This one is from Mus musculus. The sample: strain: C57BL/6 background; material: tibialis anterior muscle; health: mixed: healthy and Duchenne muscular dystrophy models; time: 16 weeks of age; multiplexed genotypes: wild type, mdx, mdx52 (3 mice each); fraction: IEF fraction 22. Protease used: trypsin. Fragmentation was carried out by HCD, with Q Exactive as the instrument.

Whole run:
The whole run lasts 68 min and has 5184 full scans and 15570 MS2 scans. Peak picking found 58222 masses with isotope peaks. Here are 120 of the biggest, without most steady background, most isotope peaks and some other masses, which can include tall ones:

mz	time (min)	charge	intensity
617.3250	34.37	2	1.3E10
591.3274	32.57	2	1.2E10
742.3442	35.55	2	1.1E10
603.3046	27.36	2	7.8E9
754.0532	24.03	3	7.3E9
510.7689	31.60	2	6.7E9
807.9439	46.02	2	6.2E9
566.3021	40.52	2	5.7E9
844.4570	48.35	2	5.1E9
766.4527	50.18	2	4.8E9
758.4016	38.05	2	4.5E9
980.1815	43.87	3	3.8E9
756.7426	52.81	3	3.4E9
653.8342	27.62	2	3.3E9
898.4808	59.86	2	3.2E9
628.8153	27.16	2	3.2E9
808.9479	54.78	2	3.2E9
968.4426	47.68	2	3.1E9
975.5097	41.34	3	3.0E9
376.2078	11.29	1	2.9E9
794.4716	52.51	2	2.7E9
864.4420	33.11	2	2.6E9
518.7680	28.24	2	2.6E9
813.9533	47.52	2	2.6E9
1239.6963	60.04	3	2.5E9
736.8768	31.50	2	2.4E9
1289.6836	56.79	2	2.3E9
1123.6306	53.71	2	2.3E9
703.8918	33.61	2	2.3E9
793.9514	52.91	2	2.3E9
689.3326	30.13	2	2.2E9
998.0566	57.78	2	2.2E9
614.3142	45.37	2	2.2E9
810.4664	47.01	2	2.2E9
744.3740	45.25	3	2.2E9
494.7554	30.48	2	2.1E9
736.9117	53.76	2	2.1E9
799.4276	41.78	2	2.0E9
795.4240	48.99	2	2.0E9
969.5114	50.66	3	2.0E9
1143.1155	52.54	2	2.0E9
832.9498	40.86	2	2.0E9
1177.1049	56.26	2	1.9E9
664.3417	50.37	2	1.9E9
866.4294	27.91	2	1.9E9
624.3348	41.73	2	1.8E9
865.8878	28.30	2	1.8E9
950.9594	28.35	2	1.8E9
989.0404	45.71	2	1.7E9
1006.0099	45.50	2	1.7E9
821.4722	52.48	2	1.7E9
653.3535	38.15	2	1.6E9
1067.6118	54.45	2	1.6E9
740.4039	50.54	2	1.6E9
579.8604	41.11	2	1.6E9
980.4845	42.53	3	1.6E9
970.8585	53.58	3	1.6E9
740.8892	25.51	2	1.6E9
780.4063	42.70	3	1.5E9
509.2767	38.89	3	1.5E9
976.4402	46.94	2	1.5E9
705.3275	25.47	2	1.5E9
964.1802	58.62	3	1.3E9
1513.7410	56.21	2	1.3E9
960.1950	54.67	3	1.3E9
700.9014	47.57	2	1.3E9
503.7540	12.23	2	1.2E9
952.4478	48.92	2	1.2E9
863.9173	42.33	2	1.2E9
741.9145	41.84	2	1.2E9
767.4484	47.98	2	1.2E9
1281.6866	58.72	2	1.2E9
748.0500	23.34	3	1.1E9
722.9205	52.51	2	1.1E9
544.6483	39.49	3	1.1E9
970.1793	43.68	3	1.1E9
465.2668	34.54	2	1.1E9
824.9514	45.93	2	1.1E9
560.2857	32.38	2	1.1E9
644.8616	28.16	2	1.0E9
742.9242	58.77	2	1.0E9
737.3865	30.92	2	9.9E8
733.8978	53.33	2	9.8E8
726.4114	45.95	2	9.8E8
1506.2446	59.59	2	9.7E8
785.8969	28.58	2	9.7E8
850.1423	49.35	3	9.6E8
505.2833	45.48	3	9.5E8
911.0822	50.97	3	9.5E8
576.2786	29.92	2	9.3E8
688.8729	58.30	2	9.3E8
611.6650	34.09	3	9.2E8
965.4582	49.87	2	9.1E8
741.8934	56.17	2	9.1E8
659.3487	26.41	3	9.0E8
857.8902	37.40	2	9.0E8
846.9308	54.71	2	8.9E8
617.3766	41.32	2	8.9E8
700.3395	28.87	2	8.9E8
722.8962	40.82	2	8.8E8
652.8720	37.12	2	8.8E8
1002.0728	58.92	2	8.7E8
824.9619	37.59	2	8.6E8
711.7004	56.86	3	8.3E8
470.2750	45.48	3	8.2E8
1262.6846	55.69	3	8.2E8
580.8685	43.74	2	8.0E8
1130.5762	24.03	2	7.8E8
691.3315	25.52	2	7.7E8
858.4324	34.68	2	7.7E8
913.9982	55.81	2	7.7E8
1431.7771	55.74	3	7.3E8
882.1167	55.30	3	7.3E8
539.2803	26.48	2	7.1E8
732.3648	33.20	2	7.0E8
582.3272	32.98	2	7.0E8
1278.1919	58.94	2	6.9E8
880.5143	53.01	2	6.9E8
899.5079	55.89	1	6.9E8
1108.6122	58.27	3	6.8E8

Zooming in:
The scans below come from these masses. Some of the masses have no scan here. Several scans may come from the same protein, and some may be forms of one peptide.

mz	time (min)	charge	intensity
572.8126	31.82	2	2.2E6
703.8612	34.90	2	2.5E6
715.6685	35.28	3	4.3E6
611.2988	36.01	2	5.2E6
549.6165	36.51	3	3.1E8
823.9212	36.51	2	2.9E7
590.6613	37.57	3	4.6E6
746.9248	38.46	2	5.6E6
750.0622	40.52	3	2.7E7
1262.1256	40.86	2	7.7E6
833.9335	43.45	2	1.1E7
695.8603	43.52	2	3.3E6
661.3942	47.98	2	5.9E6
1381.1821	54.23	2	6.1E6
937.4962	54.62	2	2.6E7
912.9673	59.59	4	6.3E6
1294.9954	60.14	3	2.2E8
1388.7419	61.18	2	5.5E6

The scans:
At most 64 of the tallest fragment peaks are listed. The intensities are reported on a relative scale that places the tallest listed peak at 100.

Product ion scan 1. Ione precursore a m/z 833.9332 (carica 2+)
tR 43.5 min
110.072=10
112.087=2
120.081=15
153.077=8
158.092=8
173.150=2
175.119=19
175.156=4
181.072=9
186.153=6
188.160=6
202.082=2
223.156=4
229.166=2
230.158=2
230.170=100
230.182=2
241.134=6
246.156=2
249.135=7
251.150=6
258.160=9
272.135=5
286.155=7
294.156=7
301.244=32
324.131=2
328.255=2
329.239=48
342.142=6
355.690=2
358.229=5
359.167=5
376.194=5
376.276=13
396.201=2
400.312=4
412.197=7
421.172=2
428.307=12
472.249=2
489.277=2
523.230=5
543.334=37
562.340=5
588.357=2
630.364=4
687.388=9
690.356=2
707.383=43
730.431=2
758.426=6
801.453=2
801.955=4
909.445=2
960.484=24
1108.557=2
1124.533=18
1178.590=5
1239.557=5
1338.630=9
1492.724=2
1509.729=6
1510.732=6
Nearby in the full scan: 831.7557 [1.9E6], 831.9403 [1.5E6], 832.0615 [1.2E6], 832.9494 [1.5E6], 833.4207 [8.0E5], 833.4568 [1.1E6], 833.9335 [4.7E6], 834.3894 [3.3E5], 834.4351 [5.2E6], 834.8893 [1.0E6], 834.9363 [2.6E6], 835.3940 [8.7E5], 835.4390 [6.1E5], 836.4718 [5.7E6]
Annotation:
y1+: 175.119
y3+: 376.194
y4+: 489.277
y6+: 707.383
y8+: 909.445
y11+: 1124.533
y12+: 1239.557
y13+: 1338.630
b1+: 329.239
b2+: 428.307
b3+: 543.334
b4+: 630.364
b5+: 687.388
b6+: 758.426
b8+: 960.484
b10+: 1178.590
y1-NH3+: 158.092
y2-NH3+: 272.135
y3-NH3+: 359.167
y4-NH3+: 472.249
y6-NH3+: 690.356
a1+: 301.244
a2+: 400.312
a6+: 730.431
internal SN: 202.082
internal ASDF: 421.172
imm. R-NH3: 112.087
imm. F: 120.081
cleaved tag: 230.170
Suggested sequence: [TMT6plex]-VVDSGASDFAISNR
Reliability: near certain
Runners-up: none

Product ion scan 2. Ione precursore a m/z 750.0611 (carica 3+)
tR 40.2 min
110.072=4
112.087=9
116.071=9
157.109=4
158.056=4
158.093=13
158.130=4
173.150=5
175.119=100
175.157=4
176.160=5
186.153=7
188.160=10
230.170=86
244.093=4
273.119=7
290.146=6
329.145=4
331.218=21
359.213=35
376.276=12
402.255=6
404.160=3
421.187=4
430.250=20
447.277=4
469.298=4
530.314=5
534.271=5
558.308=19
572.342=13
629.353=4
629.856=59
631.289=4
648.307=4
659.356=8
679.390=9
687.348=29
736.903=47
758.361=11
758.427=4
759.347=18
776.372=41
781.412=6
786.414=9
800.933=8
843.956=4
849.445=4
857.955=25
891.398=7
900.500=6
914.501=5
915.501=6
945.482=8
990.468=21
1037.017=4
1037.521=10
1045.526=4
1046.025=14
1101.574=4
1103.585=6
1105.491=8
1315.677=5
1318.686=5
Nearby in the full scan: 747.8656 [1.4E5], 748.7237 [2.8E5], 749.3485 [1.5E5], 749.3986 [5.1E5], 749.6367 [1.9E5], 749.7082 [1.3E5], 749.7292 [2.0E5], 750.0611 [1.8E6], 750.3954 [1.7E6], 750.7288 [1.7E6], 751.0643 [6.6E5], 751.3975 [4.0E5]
Annotation:
y1+: 175.119
y2+: 290.146
y3+: 421.187
y4+: 534.271
y5+: 648.307
y6+: 776.372
y7+: 891.398
y8+: 990.468
y9+: 1105.491
y11++: 781.412
y14++: 945.482
b1+: 359.213
b2+: 430.250
b3+: 558.308
b4+: 687.348
b5+: 786.414
b6++: 572.342
b7++: 629.856
b8++: 679.390
b9++: 736.903
b10++: 800.933
b11++: 857.955
b12++: 914.501
b14++: 1037.521
y1-H2O+: 157.109
y1-NH3+: 158.093
y2-NH3+: 273.119
y3-NH3+: 404.160
y5-NH3+: 631.289
y6-H2O+: 758.361
y6-NH3+: 759.347
b11-NH3++: 849.445
a1+: 331.218
a2+: 402.255
a3+: 530.314
a4+: 659.356
a5+: 758.427
internal DQ: 244.093
internal AQE: 329.145
imm. R-NH3: 112.087
cleaved tag: 230.170
Suggested sequence: [TMT6plex]-EAQEVK[TMT6plex]DVDQNLMDR
Reliability: near certain
Runners-up: none

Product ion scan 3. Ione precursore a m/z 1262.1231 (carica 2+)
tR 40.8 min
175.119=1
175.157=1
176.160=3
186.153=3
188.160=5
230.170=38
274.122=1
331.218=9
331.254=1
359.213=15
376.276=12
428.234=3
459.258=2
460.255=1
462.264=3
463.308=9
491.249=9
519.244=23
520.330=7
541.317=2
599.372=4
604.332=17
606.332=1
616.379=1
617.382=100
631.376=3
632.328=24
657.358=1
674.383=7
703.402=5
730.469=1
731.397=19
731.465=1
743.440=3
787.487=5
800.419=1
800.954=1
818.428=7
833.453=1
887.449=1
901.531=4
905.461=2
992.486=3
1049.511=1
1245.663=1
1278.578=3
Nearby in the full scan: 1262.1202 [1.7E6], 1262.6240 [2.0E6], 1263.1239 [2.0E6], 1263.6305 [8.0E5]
Annotation:
y1+: 376.276
y2+: 463.308
y3+: 520.330
y4+: 617.382
y5+: 730.469
y6+: 787.487
y7+: 901.531
y10+: 1245.663
b1+: 359.213
b2+: 519.244
b3+: 632.328
b4+: 731.397
b5+: 818.428
b6+: 905.461
b7+: 992.486
b8+: 1049.511
b10+: 1278.578
y4-H2O+: 599.372
b5-H2O+: 800.419
b6-H2O+: 887.449
a1+: 331.218
a2+: 491.249
a3+: 604.332
a4+: 703.402
internal C[Carbamidomethyl]L: 274.122
cleaved tag: 230.170
Suggested sequence: [TMT6plex]-EC[Carbamidomethyl]LVSSSGNDNTENGLPGSK[TMT6plex]
Reliability: near certain
Runners-up: none

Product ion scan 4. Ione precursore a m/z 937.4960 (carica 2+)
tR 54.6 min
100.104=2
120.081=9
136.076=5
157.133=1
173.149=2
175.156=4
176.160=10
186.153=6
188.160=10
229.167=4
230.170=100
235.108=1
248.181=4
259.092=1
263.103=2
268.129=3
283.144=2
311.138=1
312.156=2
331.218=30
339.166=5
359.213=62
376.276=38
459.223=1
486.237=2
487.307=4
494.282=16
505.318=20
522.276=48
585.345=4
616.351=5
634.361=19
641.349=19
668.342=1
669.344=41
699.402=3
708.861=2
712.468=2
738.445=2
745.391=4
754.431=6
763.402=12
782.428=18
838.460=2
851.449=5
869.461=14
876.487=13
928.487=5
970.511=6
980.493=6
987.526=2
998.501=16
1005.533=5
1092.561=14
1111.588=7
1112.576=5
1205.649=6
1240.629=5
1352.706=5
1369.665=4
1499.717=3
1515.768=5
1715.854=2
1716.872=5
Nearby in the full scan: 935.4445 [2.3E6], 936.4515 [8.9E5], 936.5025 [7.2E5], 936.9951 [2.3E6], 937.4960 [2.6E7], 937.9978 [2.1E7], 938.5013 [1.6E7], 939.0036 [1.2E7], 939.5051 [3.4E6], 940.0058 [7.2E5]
Annotation:
y1+: 376.276
y2+: 505.318
y3+: 634.361
y4+: 763.402
y5+: 876.487
y6+: 1005.533
y7+: 1092.561
y8+: 1205.649
y9+: 1352.706
y10+: 1515.768
b1+: 359.213
b2+: 522.276
b3+: 669.344
b4+: 782.428
b5+: 869.461
b6+: 998.501
b7+: 1111.588
b8+: 1240.629
b9+: 1369.665
y2-H2O+: 487.307
y3-H2O+: 616.351
y4-H2O+: 745.391
y6-H2O+: 987.526
y9-NH3++: 668.342
b5-H2O+: 851.449
b6-H2O+: 980.493
a1+: 331.218
a2+: 494.282
a3+: 641.349
a4+: 754.431
a6+: 970.511
prec-H2O++: 928.487
internal EE: 259.092
internal YF-CO: 283.144
internal YF: 311.138
imm. F: 120.081
imm. Y: 136.076
cleaved tag: 230.170
Suggested sequence: [TMT6plex]-EYFLSEIEEEK[TMT6plex]
Reliability: near certain
Runners-up: none

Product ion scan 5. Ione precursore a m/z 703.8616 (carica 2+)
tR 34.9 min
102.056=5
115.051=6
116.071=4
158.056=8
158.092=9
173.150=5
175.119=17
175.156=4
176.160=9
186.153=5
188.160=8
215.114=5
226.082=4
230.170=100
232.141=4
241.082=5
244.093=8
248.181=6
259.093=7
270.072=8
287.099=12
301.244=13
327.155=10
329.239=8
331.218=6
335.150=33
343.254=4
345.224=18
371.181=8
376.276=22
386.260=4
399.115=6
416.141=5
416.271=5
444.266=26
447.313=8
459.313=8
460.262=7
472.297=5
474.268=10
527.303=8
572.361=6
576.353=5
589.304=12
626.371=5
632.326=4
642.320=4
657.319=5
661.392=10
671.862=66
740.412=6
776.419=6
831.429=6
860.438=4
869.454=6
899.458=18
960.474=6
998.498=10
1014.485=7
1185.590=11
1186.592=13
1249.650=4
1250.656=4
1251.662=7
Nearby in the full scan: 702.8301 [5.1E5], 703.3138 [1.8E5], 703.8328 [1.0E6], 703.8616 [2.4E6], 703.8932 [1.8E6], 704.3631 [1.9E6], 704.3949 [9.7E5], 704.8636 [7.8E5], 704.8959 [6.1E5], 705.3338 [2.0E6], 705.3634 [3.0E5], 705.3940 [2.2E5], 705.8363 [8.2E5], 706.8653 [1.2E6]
Annotation:
y1+: 175.119
y2+: 232.141
y3+: 345.224
y4+: 474.268
b1+: 329.239
b2+: 444.266
y1-NH3+: 158.092
y2-NH3+: 215.114
y8-CH4SO+: 899.458
y9-CH4SO+: 1014.485
b3-CH4SO+: 527.303
b4-CH4SO+: 626.371
b5-CH4SO+: 740.412
b6-CH4SO+: 869.454
b7-CH4SO+: 998.498
a1+: 301.244
a2+: 416.271
prec-CH4SO++: 671.862
imm. E: 102.056
cleaved tag: 230.170
Suggested sequence: [TMT6plex]-VDM[Oxidation]VNEEIGR
Reliability: near certain
Runners-up: none
Probably co-isolated: [TMT6plex]-TEELEEAK[TMT6plex] (2+, m/z 703.89): y1+ 376.276, y2+ 447.313, b2+ 460.262, y3+ 576.353, b3+ 589.304, b5+ 831.429, b6+ 960.474

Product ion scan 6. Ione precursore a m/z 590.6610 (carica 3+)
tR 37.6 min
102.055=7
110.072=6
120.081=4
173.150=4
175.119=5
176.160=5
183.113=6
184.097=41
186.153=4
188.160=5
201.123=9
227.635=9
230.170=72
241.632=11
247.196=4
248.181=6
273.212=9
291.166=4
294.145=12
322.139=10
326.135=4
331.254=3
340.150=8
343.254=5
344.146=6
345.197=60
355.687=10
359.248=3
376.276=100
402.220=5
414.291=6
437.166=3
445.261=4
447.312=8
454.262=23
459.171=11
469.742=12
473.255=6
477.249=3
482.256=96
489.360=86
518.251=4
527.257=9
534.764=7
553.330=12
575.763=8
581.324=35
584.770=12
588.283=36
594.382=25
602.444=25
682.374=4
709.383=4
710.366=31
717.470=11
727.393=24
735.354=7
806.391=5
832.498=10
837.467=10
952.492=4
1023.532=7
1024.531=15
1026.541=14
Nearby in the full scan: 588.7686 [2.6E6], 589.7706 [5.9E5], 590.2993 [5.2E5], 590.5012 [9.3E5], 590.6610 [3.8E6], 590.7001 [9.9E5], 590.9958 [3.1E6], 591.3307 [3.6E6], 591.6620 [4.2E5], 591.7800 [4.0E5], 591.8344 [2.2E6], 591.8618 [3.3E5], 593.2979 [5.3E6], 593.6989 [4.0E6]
Annotation:
y1+: 376.276
y2+: 489.360
y3+: 602.444
y4+: 717.470
y5+: 832.498
b1+: 345.197
b2+: 482.256
b2++: 241.632
b3+: 581.324
b3++: 291.166
b4+: 710.366
b4++: 355.687
b5++: 469.742
b6++: 527.257
b7++: 584.770
y1-NH3+: 359.248
b6-H2O++: 518.251
b7-H2O++: 575.763
a2+: 454.262
a3+: 553.330
a4+: 682.374
internal K[Succinyl]D: 344.146
internal K[Succinyl]DD: 459.171
imm. E: 102.055
imm. H: 110.072
cleaved tag: 230.170
Suggested sequence: [TMT6plex]-DHVEK[Succinyl]DDIIK[TMT6plex]
Reliability: very likely
Runners-up: none

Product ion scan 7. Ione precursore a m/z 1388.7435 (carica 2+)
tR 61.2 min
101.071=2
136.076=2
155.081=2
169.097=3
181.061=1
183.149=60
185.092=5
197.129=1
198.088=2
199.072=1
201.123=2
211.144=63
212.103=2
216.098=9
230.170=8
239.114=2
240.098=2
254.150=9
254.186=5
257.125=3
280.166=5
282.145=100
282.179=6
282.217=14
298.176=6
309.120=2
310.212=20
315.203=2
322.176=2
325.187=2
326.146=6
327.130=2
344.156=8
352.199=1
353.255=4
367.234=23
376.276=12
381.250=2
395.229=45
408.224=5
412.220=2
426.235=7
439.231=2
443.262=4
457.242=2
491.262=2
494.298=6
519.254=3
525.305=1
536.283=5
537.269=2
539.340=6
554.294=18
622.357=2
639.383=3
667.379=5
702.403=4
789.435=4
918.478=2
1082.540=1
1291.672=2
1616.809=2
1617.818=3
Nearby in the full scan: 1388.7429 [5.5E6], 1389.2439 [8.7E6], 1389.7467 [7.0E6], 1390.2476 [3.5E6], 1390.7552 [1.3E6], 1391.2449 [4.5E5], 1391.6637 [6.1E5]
Annotation:
y1+: 376.276
y2+: 539.340
y3+: 702.403
y4+: 789.435
y5+: 918.478
y8+: 1291.672
y12+: 1616.809
b2+: 185.092
b3+: 282.145
b4+: 395.229
b5+: 494.298
a3+: 254.150
a4+: 367.234
internal PGG: 212.103
internal PLS-H2O: 280.166
internal APL: 282.179
internal PLS: 298.176
internal PLV: 310.212
internal NPL: 325.187
internal PGGN: 326.146
internal SQQ: 344.156
internal APLV: 381.250
internal PLSQ: 426.235
internal LSQQ: 457.242
internal PGGNPL: 536.283
internal PLSQQ: 554.294
internal PLSQQI: 667.379
imm. Q: 101.071
imm. Y: 136.076
cleaved tag: 230.170
y12+ isotope: 1617.818
Suggested sequence: [Acetyl]-AAPLVPLSQQIPGGNPLYESYYK[TMT6plex]
Reliability: near certain
Runners-up: none

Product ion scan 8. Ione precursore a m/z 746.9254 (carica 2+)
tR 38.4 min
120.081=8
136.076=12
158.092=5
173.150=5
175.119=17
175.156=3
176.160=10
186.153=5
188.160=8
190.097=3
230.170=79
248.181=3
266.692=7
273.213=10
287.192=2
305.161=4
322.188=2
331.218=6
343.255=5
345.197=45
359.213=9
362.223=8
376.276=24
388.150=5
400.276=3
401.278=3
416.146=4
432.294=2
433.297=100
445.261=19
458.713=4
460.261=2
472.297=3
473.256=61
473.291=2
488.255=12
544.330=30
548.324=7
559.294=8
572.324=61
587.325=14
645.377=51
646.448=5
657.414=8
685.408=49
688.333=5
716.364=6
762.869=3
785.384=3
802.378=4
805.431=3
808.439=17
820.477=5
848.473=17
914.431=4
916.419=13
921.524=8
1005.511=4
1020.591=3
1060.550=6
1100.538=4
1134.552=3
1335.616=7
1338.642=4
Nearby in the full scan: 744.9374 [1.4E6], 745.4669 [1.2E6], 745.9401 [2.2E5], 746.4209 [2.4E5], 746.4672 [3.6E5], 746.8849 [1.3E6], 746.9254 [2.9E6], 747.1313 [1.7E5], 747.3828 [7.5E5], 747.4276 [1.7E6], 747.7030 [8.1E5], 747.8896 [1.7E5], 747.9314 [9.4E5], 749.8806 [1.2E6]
Annotation:
y1+: 376.276
y2+: 433.297
y3+: 548.324
y4+: 645.377
y5+: 808.439
y6+: 921.524
y7+: 1020.591
b1+: 345.197
b2+: 473.256
b3+: 572.324
b4+: 685.408
b5+: 848.473
b7+: 1060.550
b8-NH3+: 1100.538
a2+: 445.261
a3+: 544.330
a4+: 657.414
a5+: 820.477
imm. Y: 136.076
cleaved tag: 230.170
Suggested sequence: [TMT6plex]-DQVIYPDGK[TMT6plex]
Reliability: near certain
Runners-up: none

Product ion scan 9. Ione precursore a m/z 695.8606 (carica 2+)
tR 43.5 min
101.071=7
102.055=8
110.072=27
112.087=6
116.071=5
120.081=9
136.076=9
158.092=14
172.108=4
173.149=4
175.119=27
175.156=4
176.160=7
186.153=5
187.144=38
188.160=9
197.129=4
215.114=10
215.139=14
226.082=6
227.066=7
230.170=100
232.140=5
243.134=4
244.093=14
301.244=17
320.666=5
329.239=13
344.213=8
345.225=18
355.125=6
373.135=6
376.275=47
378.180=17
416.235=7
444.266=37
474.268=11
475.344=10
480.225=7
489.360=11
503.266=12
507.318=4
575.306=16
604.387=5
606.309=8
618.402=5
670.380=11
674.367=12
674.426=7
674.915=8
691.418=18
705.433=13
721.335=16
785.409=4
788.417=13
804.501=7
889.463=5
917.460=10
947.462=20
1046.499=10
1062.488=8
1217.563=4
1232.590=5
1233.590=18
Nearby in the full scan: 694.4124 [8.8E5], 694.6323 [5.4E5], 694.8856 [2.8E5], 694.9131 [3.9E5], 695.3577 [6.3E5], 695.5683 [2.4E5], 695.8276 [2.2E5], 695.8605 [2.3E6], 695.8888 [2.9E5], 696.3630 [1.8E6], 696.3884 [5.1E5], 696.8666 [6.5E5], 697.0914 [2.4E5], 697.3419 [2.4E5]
Against scan 5, this peptide measures about 16.00 Da lighter. Shared peaks include that scan's b1+, b2+, y1+, y2+, y3+ and y4+.
Annotation:
y1+: 175.119
y2+: 232.140
y3+: 345.225
y4+: 474.268
y8+: 947.462
y9+: 1062.488
b1+: 329.239
b2+: 444.266
b3+: 575.306
b5+: 788.417
b6+: 917.460
b7+: 1046.499
y1-NH3+: 158.092
y2-NH3+: 215.114
a1+: 301.244
a6+: 889.463
internal NEE-H2O: 355.125
internal NEE: 373.135
imm. E: 102.055
imm. R-NH3: 112.087
cleaved tag: 230.170
Suggested sequence: [TMT6plex]-VDMVNEEIGR
Reliability: very likely
Runners-up: none

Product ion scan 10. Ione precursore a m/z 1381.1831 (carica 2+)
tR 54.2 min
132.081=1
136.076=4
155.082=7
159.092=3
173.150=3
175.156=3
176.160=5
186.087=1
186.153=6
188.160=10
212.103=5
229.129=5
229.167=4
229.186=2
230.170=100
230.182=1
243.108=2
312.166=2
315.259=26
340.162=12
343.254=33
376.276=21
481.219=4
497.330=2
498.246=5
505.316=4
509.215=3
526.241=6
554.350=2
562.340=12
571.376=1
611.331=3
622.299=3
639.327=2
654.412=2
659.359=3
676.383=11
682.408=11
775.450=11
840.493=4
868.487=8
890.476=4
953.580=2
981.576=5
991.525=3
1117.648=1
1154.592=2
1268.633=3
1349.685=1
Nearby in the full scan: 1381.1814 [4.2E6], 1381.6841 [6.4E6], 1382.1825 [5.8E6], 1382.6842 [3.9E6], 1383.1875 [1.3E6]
Annotation:
y1+: 376.276
y2+: 505.316
y3+: 562.340
y4+: 676.383
y5+: 775.450
y6+: 890.476
y7+: 991.525
y8+: 1154.592
y9+: 1268.633
b1+: 343.254
b3+: 497.330
b4+: 554.350
b5+: 682.408
b6+: 868.487
b7+: 981.576
y4-NH3+: 659.359
a1+: 315.259
a5+: 654.412
a6+: 840.493
a7+: 953.580
internal PG: 155.082
internal GQ: 186.087
internal PGG: 212.103
internal GGQ: 243.108
internal PGGQ: 340.162
internal PGGQW: 526.241
internal PGGQWI: 639.327
imm. Y: 136.076
imm. W: 159.092
cleaved tag: 230.170
Suggested sequence: [TMT6plex]-LPGGQWIYM[Oxidation]SDNYTDVNGEK[TMT6plex]
Reliability: near certain
Runners-up: none

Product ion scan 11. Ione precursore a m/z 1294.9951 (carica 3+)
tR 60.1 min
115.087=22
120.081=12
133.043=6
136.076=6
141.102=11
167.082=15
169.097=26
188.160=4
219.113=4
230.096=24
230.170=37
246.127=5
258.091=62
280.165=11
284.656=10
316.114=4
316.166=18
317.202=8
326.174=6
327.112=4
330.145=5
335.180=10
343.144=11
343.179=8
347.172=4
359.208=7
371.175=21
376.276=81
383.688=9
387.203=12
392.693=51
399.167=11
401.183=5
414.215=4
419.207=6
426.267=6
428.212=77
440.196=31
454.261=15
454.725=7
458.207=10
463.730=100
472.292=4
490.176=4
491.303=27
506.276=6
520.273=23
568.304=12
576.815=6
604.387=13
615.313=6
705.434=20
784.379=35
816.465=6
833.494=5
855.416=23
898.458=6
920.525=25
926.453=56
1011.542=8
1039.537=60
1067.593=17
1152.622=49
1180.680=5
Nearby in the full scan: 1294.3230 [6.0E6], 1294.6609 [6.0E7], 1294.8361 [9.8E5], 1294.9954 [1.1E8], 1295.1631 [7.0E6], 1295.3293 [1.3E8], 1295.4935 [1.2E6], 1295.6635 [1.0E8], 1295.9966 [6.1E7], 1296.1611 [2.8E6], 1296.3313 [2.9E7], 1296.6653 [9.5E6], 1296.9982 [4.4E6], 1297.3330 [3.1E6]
Annotation:
y1+: 376.276
y2+: 491.303
y3+: 604.387
y4+: 705.434
y5+: 833.494
y6+: 920.525
y7+: 1067.593
y8+: 1180.680
b1+: 317.202
b2+: 454.261
b3+: 568.304
b3++: 284.656
b4++: 335.180
b5+: 784.379
b5++: 392.693
b6+: 855.416
b6++: 428.212
b7+: 926.453
b7++: 463.730
b8+: 1039.537
b8++: 520.273
b9+: 1152.622
b9++: 576.815
y5-NH3+: 816.465
b4-H2O++: 326.174
b5-H2O++: 383.688
b6-H2O++: 419.207
b7-H2O++: 454.725
a2+: 426.267
a7+: 898.458
a8+: 1011.542
internal PA-CO: 141.102
internal PA: 169.097
internal AF: 219.113
internal PC[Carbamidomethyl]-CO: 230.096
internal PC[Carbamidomethyl]: 258.091
internal DEA: 316.114
internal PAF: 316.166
internal LPC[Carbamidomethyl]: 371.175
internal PAFA: 387.203
internal PC[Carbamidomethyl]IS: 458.207
internal PAFALD: 615.313
imm. F: 120.081
imm. C(cam): 133.043
imm. Y: 136.076
cleaved tag: 230.170
Suggested sequence: [TMT6plex]-SHNTDAALLPC[Carbamidomethyl]ISYPAFALDDEALFSQTLDK[TMT6plex] selected as M+1
Reliability: near certain
Runners-up: none

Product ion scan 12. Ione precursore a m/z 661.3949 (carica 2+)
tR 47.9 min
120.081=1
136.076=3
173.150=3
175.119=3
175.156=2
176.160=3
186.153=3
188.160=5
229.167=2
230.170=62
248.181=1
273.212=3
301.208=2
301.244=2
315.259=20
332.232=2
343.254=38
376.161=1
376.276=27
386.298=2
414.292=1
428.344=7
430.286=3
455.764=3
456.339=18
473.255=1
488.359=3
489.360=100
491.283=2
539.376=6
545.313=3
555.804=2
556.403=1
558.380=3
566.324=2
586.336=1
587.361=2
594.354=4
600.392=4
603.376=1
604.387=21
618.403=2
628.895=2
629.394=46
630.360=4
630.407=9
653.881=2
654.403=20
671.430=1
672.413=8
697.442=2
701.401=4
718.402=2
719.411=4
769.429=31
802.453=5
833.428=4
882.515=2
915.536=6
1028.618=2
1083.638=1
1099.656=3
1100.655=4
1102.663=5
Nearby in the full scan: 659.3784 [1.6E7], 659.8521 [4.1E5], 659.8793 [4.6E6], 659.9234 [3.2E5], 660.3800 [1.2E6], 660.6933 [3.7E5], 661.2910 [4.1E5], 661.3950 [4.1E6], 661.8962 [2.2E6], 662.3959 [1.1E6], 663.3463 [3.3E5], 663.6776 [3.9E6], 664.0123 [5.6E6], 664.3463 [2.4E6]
Annotation:
y1+: 376.276
y2+: 489.360
y3+: 604.387
y4+: 719.411
b1+: 343.254
b2+: 456.339
b3+: 603.376
b4+: 718.402
b5+: 833.428
y3-NH3+: 587.361
y4-H2O+: 701.401
y5-CH4SO+: 802.453
y6-CH4SO+: 915.536
b3-CH4SO+: 539.376
b4-CH4SO+: 654.403
b5-CH4SO+: 769.429
b6-CH4SO+: 882.515
a1+: 315.259
a2+: 428.344
prec-CH4SO++: 629.394
cleaved tag: 230.170
Suggested sequence: [TMT6plex]-LLM[Oxidation]DDLK[TMT6plex]
Reliability: near certain
Runners-up: none

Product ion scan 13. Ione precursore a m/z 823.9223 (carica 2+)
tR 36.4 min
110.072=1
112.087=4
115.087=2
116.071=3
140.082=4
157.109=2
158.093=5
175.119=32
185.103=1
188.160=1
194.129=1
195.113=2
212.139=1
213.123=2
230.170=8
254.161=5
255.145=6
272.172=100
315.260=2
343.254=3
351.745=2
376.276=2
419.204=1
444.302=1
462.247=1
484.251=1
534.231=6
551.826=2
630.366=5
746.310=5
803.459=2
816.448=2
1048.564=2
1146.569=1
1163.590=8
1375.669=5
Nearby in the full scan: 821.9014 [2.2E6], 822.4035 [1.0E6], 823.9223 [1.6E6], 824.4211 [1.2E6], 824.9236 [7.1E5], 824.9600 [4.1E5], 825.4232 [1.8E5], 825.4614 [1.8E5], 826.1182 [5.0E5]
Annotation:
y1+: 175.119
y2+: 272.172
y4+: 484.251
b1+: 343.254
b2+: 444.302
b4+: 630.366
b7+: 1048.564
b8+: 1163.590
b10+: 1375.669
y1-H2O+: 157.109
y1-NH3+: 158.093
y2-H2O+: 254.161
y2-NH3+: 255.145
b8-NH3+: 1146.569
a1+: 315.260
internal DFR: 419.204
internal DFRD: 534.231
imm. R-NH3: 112.087
cleaved tag: 230.170
Suggested sequence: [TMT6plex]-LTADFRDDPDPR
Reliability: near certain
Runners-up: none

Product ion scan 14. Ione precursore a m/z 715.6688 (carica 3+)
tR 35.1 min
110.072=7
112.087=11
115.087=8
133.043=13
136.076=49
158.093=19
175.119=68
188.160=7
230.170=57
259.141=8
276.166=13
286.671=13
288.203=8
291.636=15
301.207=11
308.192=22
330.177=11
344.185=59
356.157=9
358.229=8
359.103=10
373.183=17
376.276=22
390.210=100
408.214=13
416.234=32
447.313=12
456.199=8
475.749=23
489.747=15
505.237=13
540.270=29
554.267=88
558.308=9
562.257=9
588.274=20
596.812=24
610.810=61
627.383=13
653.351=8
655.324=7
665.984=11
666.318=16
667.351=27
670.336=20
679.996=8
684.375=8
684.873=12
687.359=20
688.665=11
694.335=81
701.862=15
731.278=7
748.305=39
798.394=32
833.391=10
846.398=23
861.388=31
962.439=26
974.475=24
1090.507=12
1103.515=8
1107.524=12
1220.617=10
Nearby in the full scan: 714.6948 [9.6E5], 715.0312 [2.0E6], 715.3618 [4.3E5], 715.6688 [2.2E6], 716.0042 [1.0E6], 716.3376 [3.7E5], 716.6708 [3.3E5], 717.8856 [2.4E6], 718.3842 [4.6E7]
Annotation:
y1+: 175.119
y2+: 276.166
y3+: 390.210
y4+: 505.237
b1+: 301.207
b2+: 416.234
b3++: 286.671
b4+: 687.359
b4++: 344.185
b5++: 408.214
b6++: 489.747
b7+: 1107.524
b7++: 554.267
b8+: 1220.617
b8++: 610.810
b9++: 667.351
y1-NH3+: 158.093
y2-NH3+: 259.141
y3-NH3+: 373.183
y5-CH4SO+: 588.274
y6-CH4SO+: 748.305
y7-CH4SO+: 861.388
y8-CH4SO+: 974.475
y9-CH4SO+: 1103.515
b4-NH3+: 670.336
b5-NH3+: 798.394
b7-NH3+: 1090.507
prec-CH4SO+++: 694.335
imm. R-NH3: 112.087
imm. C(cam): 133.043
imm. Y: 136.076
cleaved tag: 230.170
Suggested sequence: [TMT6plex]-ADRDQYELLC[Carbamidomethyl]M[Oxidation]DNTR
Reliability: near certain
Runners-up: none

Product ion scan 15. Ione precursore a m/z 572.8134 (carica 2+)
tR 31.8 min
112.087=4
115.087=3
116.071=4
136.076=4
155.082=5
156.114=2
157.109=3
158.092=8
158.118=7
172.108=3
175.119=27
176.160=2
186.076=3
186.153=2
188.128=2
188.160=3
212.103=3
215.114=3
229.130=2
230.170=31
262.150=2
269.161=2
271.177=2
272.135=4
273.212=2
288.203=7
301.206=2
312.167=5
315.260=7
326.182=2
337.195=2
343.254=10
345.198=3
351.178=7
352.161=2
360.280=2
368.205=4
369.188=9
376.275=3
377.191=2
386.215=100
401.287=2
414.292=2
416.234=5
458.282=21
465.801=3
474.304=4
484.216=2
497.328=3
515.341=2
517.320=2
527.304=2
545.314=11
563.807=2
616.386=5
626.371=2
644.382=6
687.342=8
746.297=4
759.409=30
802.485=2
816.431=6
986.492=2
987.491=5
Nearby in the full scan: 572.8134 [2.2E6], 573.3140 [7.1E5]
Annotation:
y1+: 175.119
y4+: 386.215
y7+: 687.342
b1+: 343.254
b2+: 458.282
b3+: 545.314
b4+: 644.382
b5+: 759.409
b6+: 816.431
y1-H2O+: 157.109
y1-NH3+: 158.092
y2-NH3+: 215.114
y3-NH3+: 312.167
y4-H2O+: 368.205
y4-NH3+: 369.188
y5-NH3+: 484.216
b3-H2O+: 527.304
b4-H2O+: 626.371
a1+: 315.260
a3+: 517.320
a4+: 616.386
prec-H2O++: 563.807
internal GP: 155.082
internal GPG: 212.103
imm. R-NH3: 112.087
cleaved tag: 230.170
Suggested sequence: [TMT6plex]-LDSVDGPGR
Reliability: near certain
Runners-up: none

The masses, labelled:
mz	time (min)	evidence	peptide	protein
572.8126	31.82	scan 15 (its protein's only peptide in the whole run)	[TMT6plex]-LDSVDGPGR	Tns3 (rests on one peptide)
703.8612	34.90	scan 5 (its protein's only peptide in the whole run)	[TMT6plex]-VDM[Oxidation]VNEEIGR	Efl1 (rests on one peptide)
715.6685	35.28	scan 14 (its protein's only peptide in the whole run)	[TMT6plex]-ADRDQYELLC[Carbamidomethyl]M[Oxidation]DNTR	Inhca (rests on one peptide)
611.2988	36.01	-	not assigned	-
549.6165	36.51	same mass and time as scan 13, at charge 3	[TMT6plex]-LTADFRDDPDPR	Got1
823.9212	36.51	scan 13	[TMT6plex]-LTADFRDDPDPR	Got1
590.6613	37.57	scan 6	[TMT6plex]-DHVEK[Succinyl]DDIIK[TMT6plex]	Klhl41
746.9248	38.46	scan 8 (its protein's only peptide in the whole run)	[TMT6plex]-DQVIYPDGK[TMT6plex]	Abcd3 (rests on one peptide)
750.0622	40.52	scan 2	[TMT6plex]-EAQEVK[TMT6plex]DVDQNLMDR	Lamc1
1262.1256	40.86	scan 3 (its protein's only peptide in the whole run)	[TMT6plex]-EC[Carbamidomethyl]LVSSSGNDNTENGLPGSK[TMT6plex]	Scn4b (rests on one peptide)
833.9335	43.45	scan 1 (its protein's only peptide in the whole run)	[TMT6plex]-VVDSGASDFAISNR	Man2a2 (rests on one peptide)
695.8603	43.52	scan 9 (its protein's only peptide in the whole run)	[TMT6plex]-VDMVNEEIGR	Efl1 (rests on one peptide)
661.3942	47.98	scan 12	[TMT6plex]-LLM[Oxidation]DDLK[TMT6plex]	Acsl1
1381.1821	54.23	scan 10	[TMT6plex]-LPGGQWIYM[Oxidation]SDNYTDVNGEK[TMT6plex]	Dysf
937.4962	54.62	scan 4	[TMT6plex]-EYFLSEIEEEK[TMT6plex]	Klhl41
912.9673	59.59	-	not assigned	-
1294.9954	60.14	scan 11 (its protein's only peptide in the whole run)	[TMT6plex]-SHNTDAALLPC[Carbamidomethyl]ISYPAFALDDEALFSQTLDK[TMT6plex] selected as M+1	Phkb (rests on one peptide)
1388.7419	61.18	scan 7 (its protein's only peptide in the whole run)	[Acetyl]-AAPLVPLSQQIPGGNPLYESYYK[TMT6plex]	Eps15l1 (rests on one peptide)

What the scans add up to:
- Scans 4 and 6: 2 peptides of Kelch-like protein 41 (Klhl41, A2AUC9). These scans cover residues 60-70 and 234-243 of its 606 residues.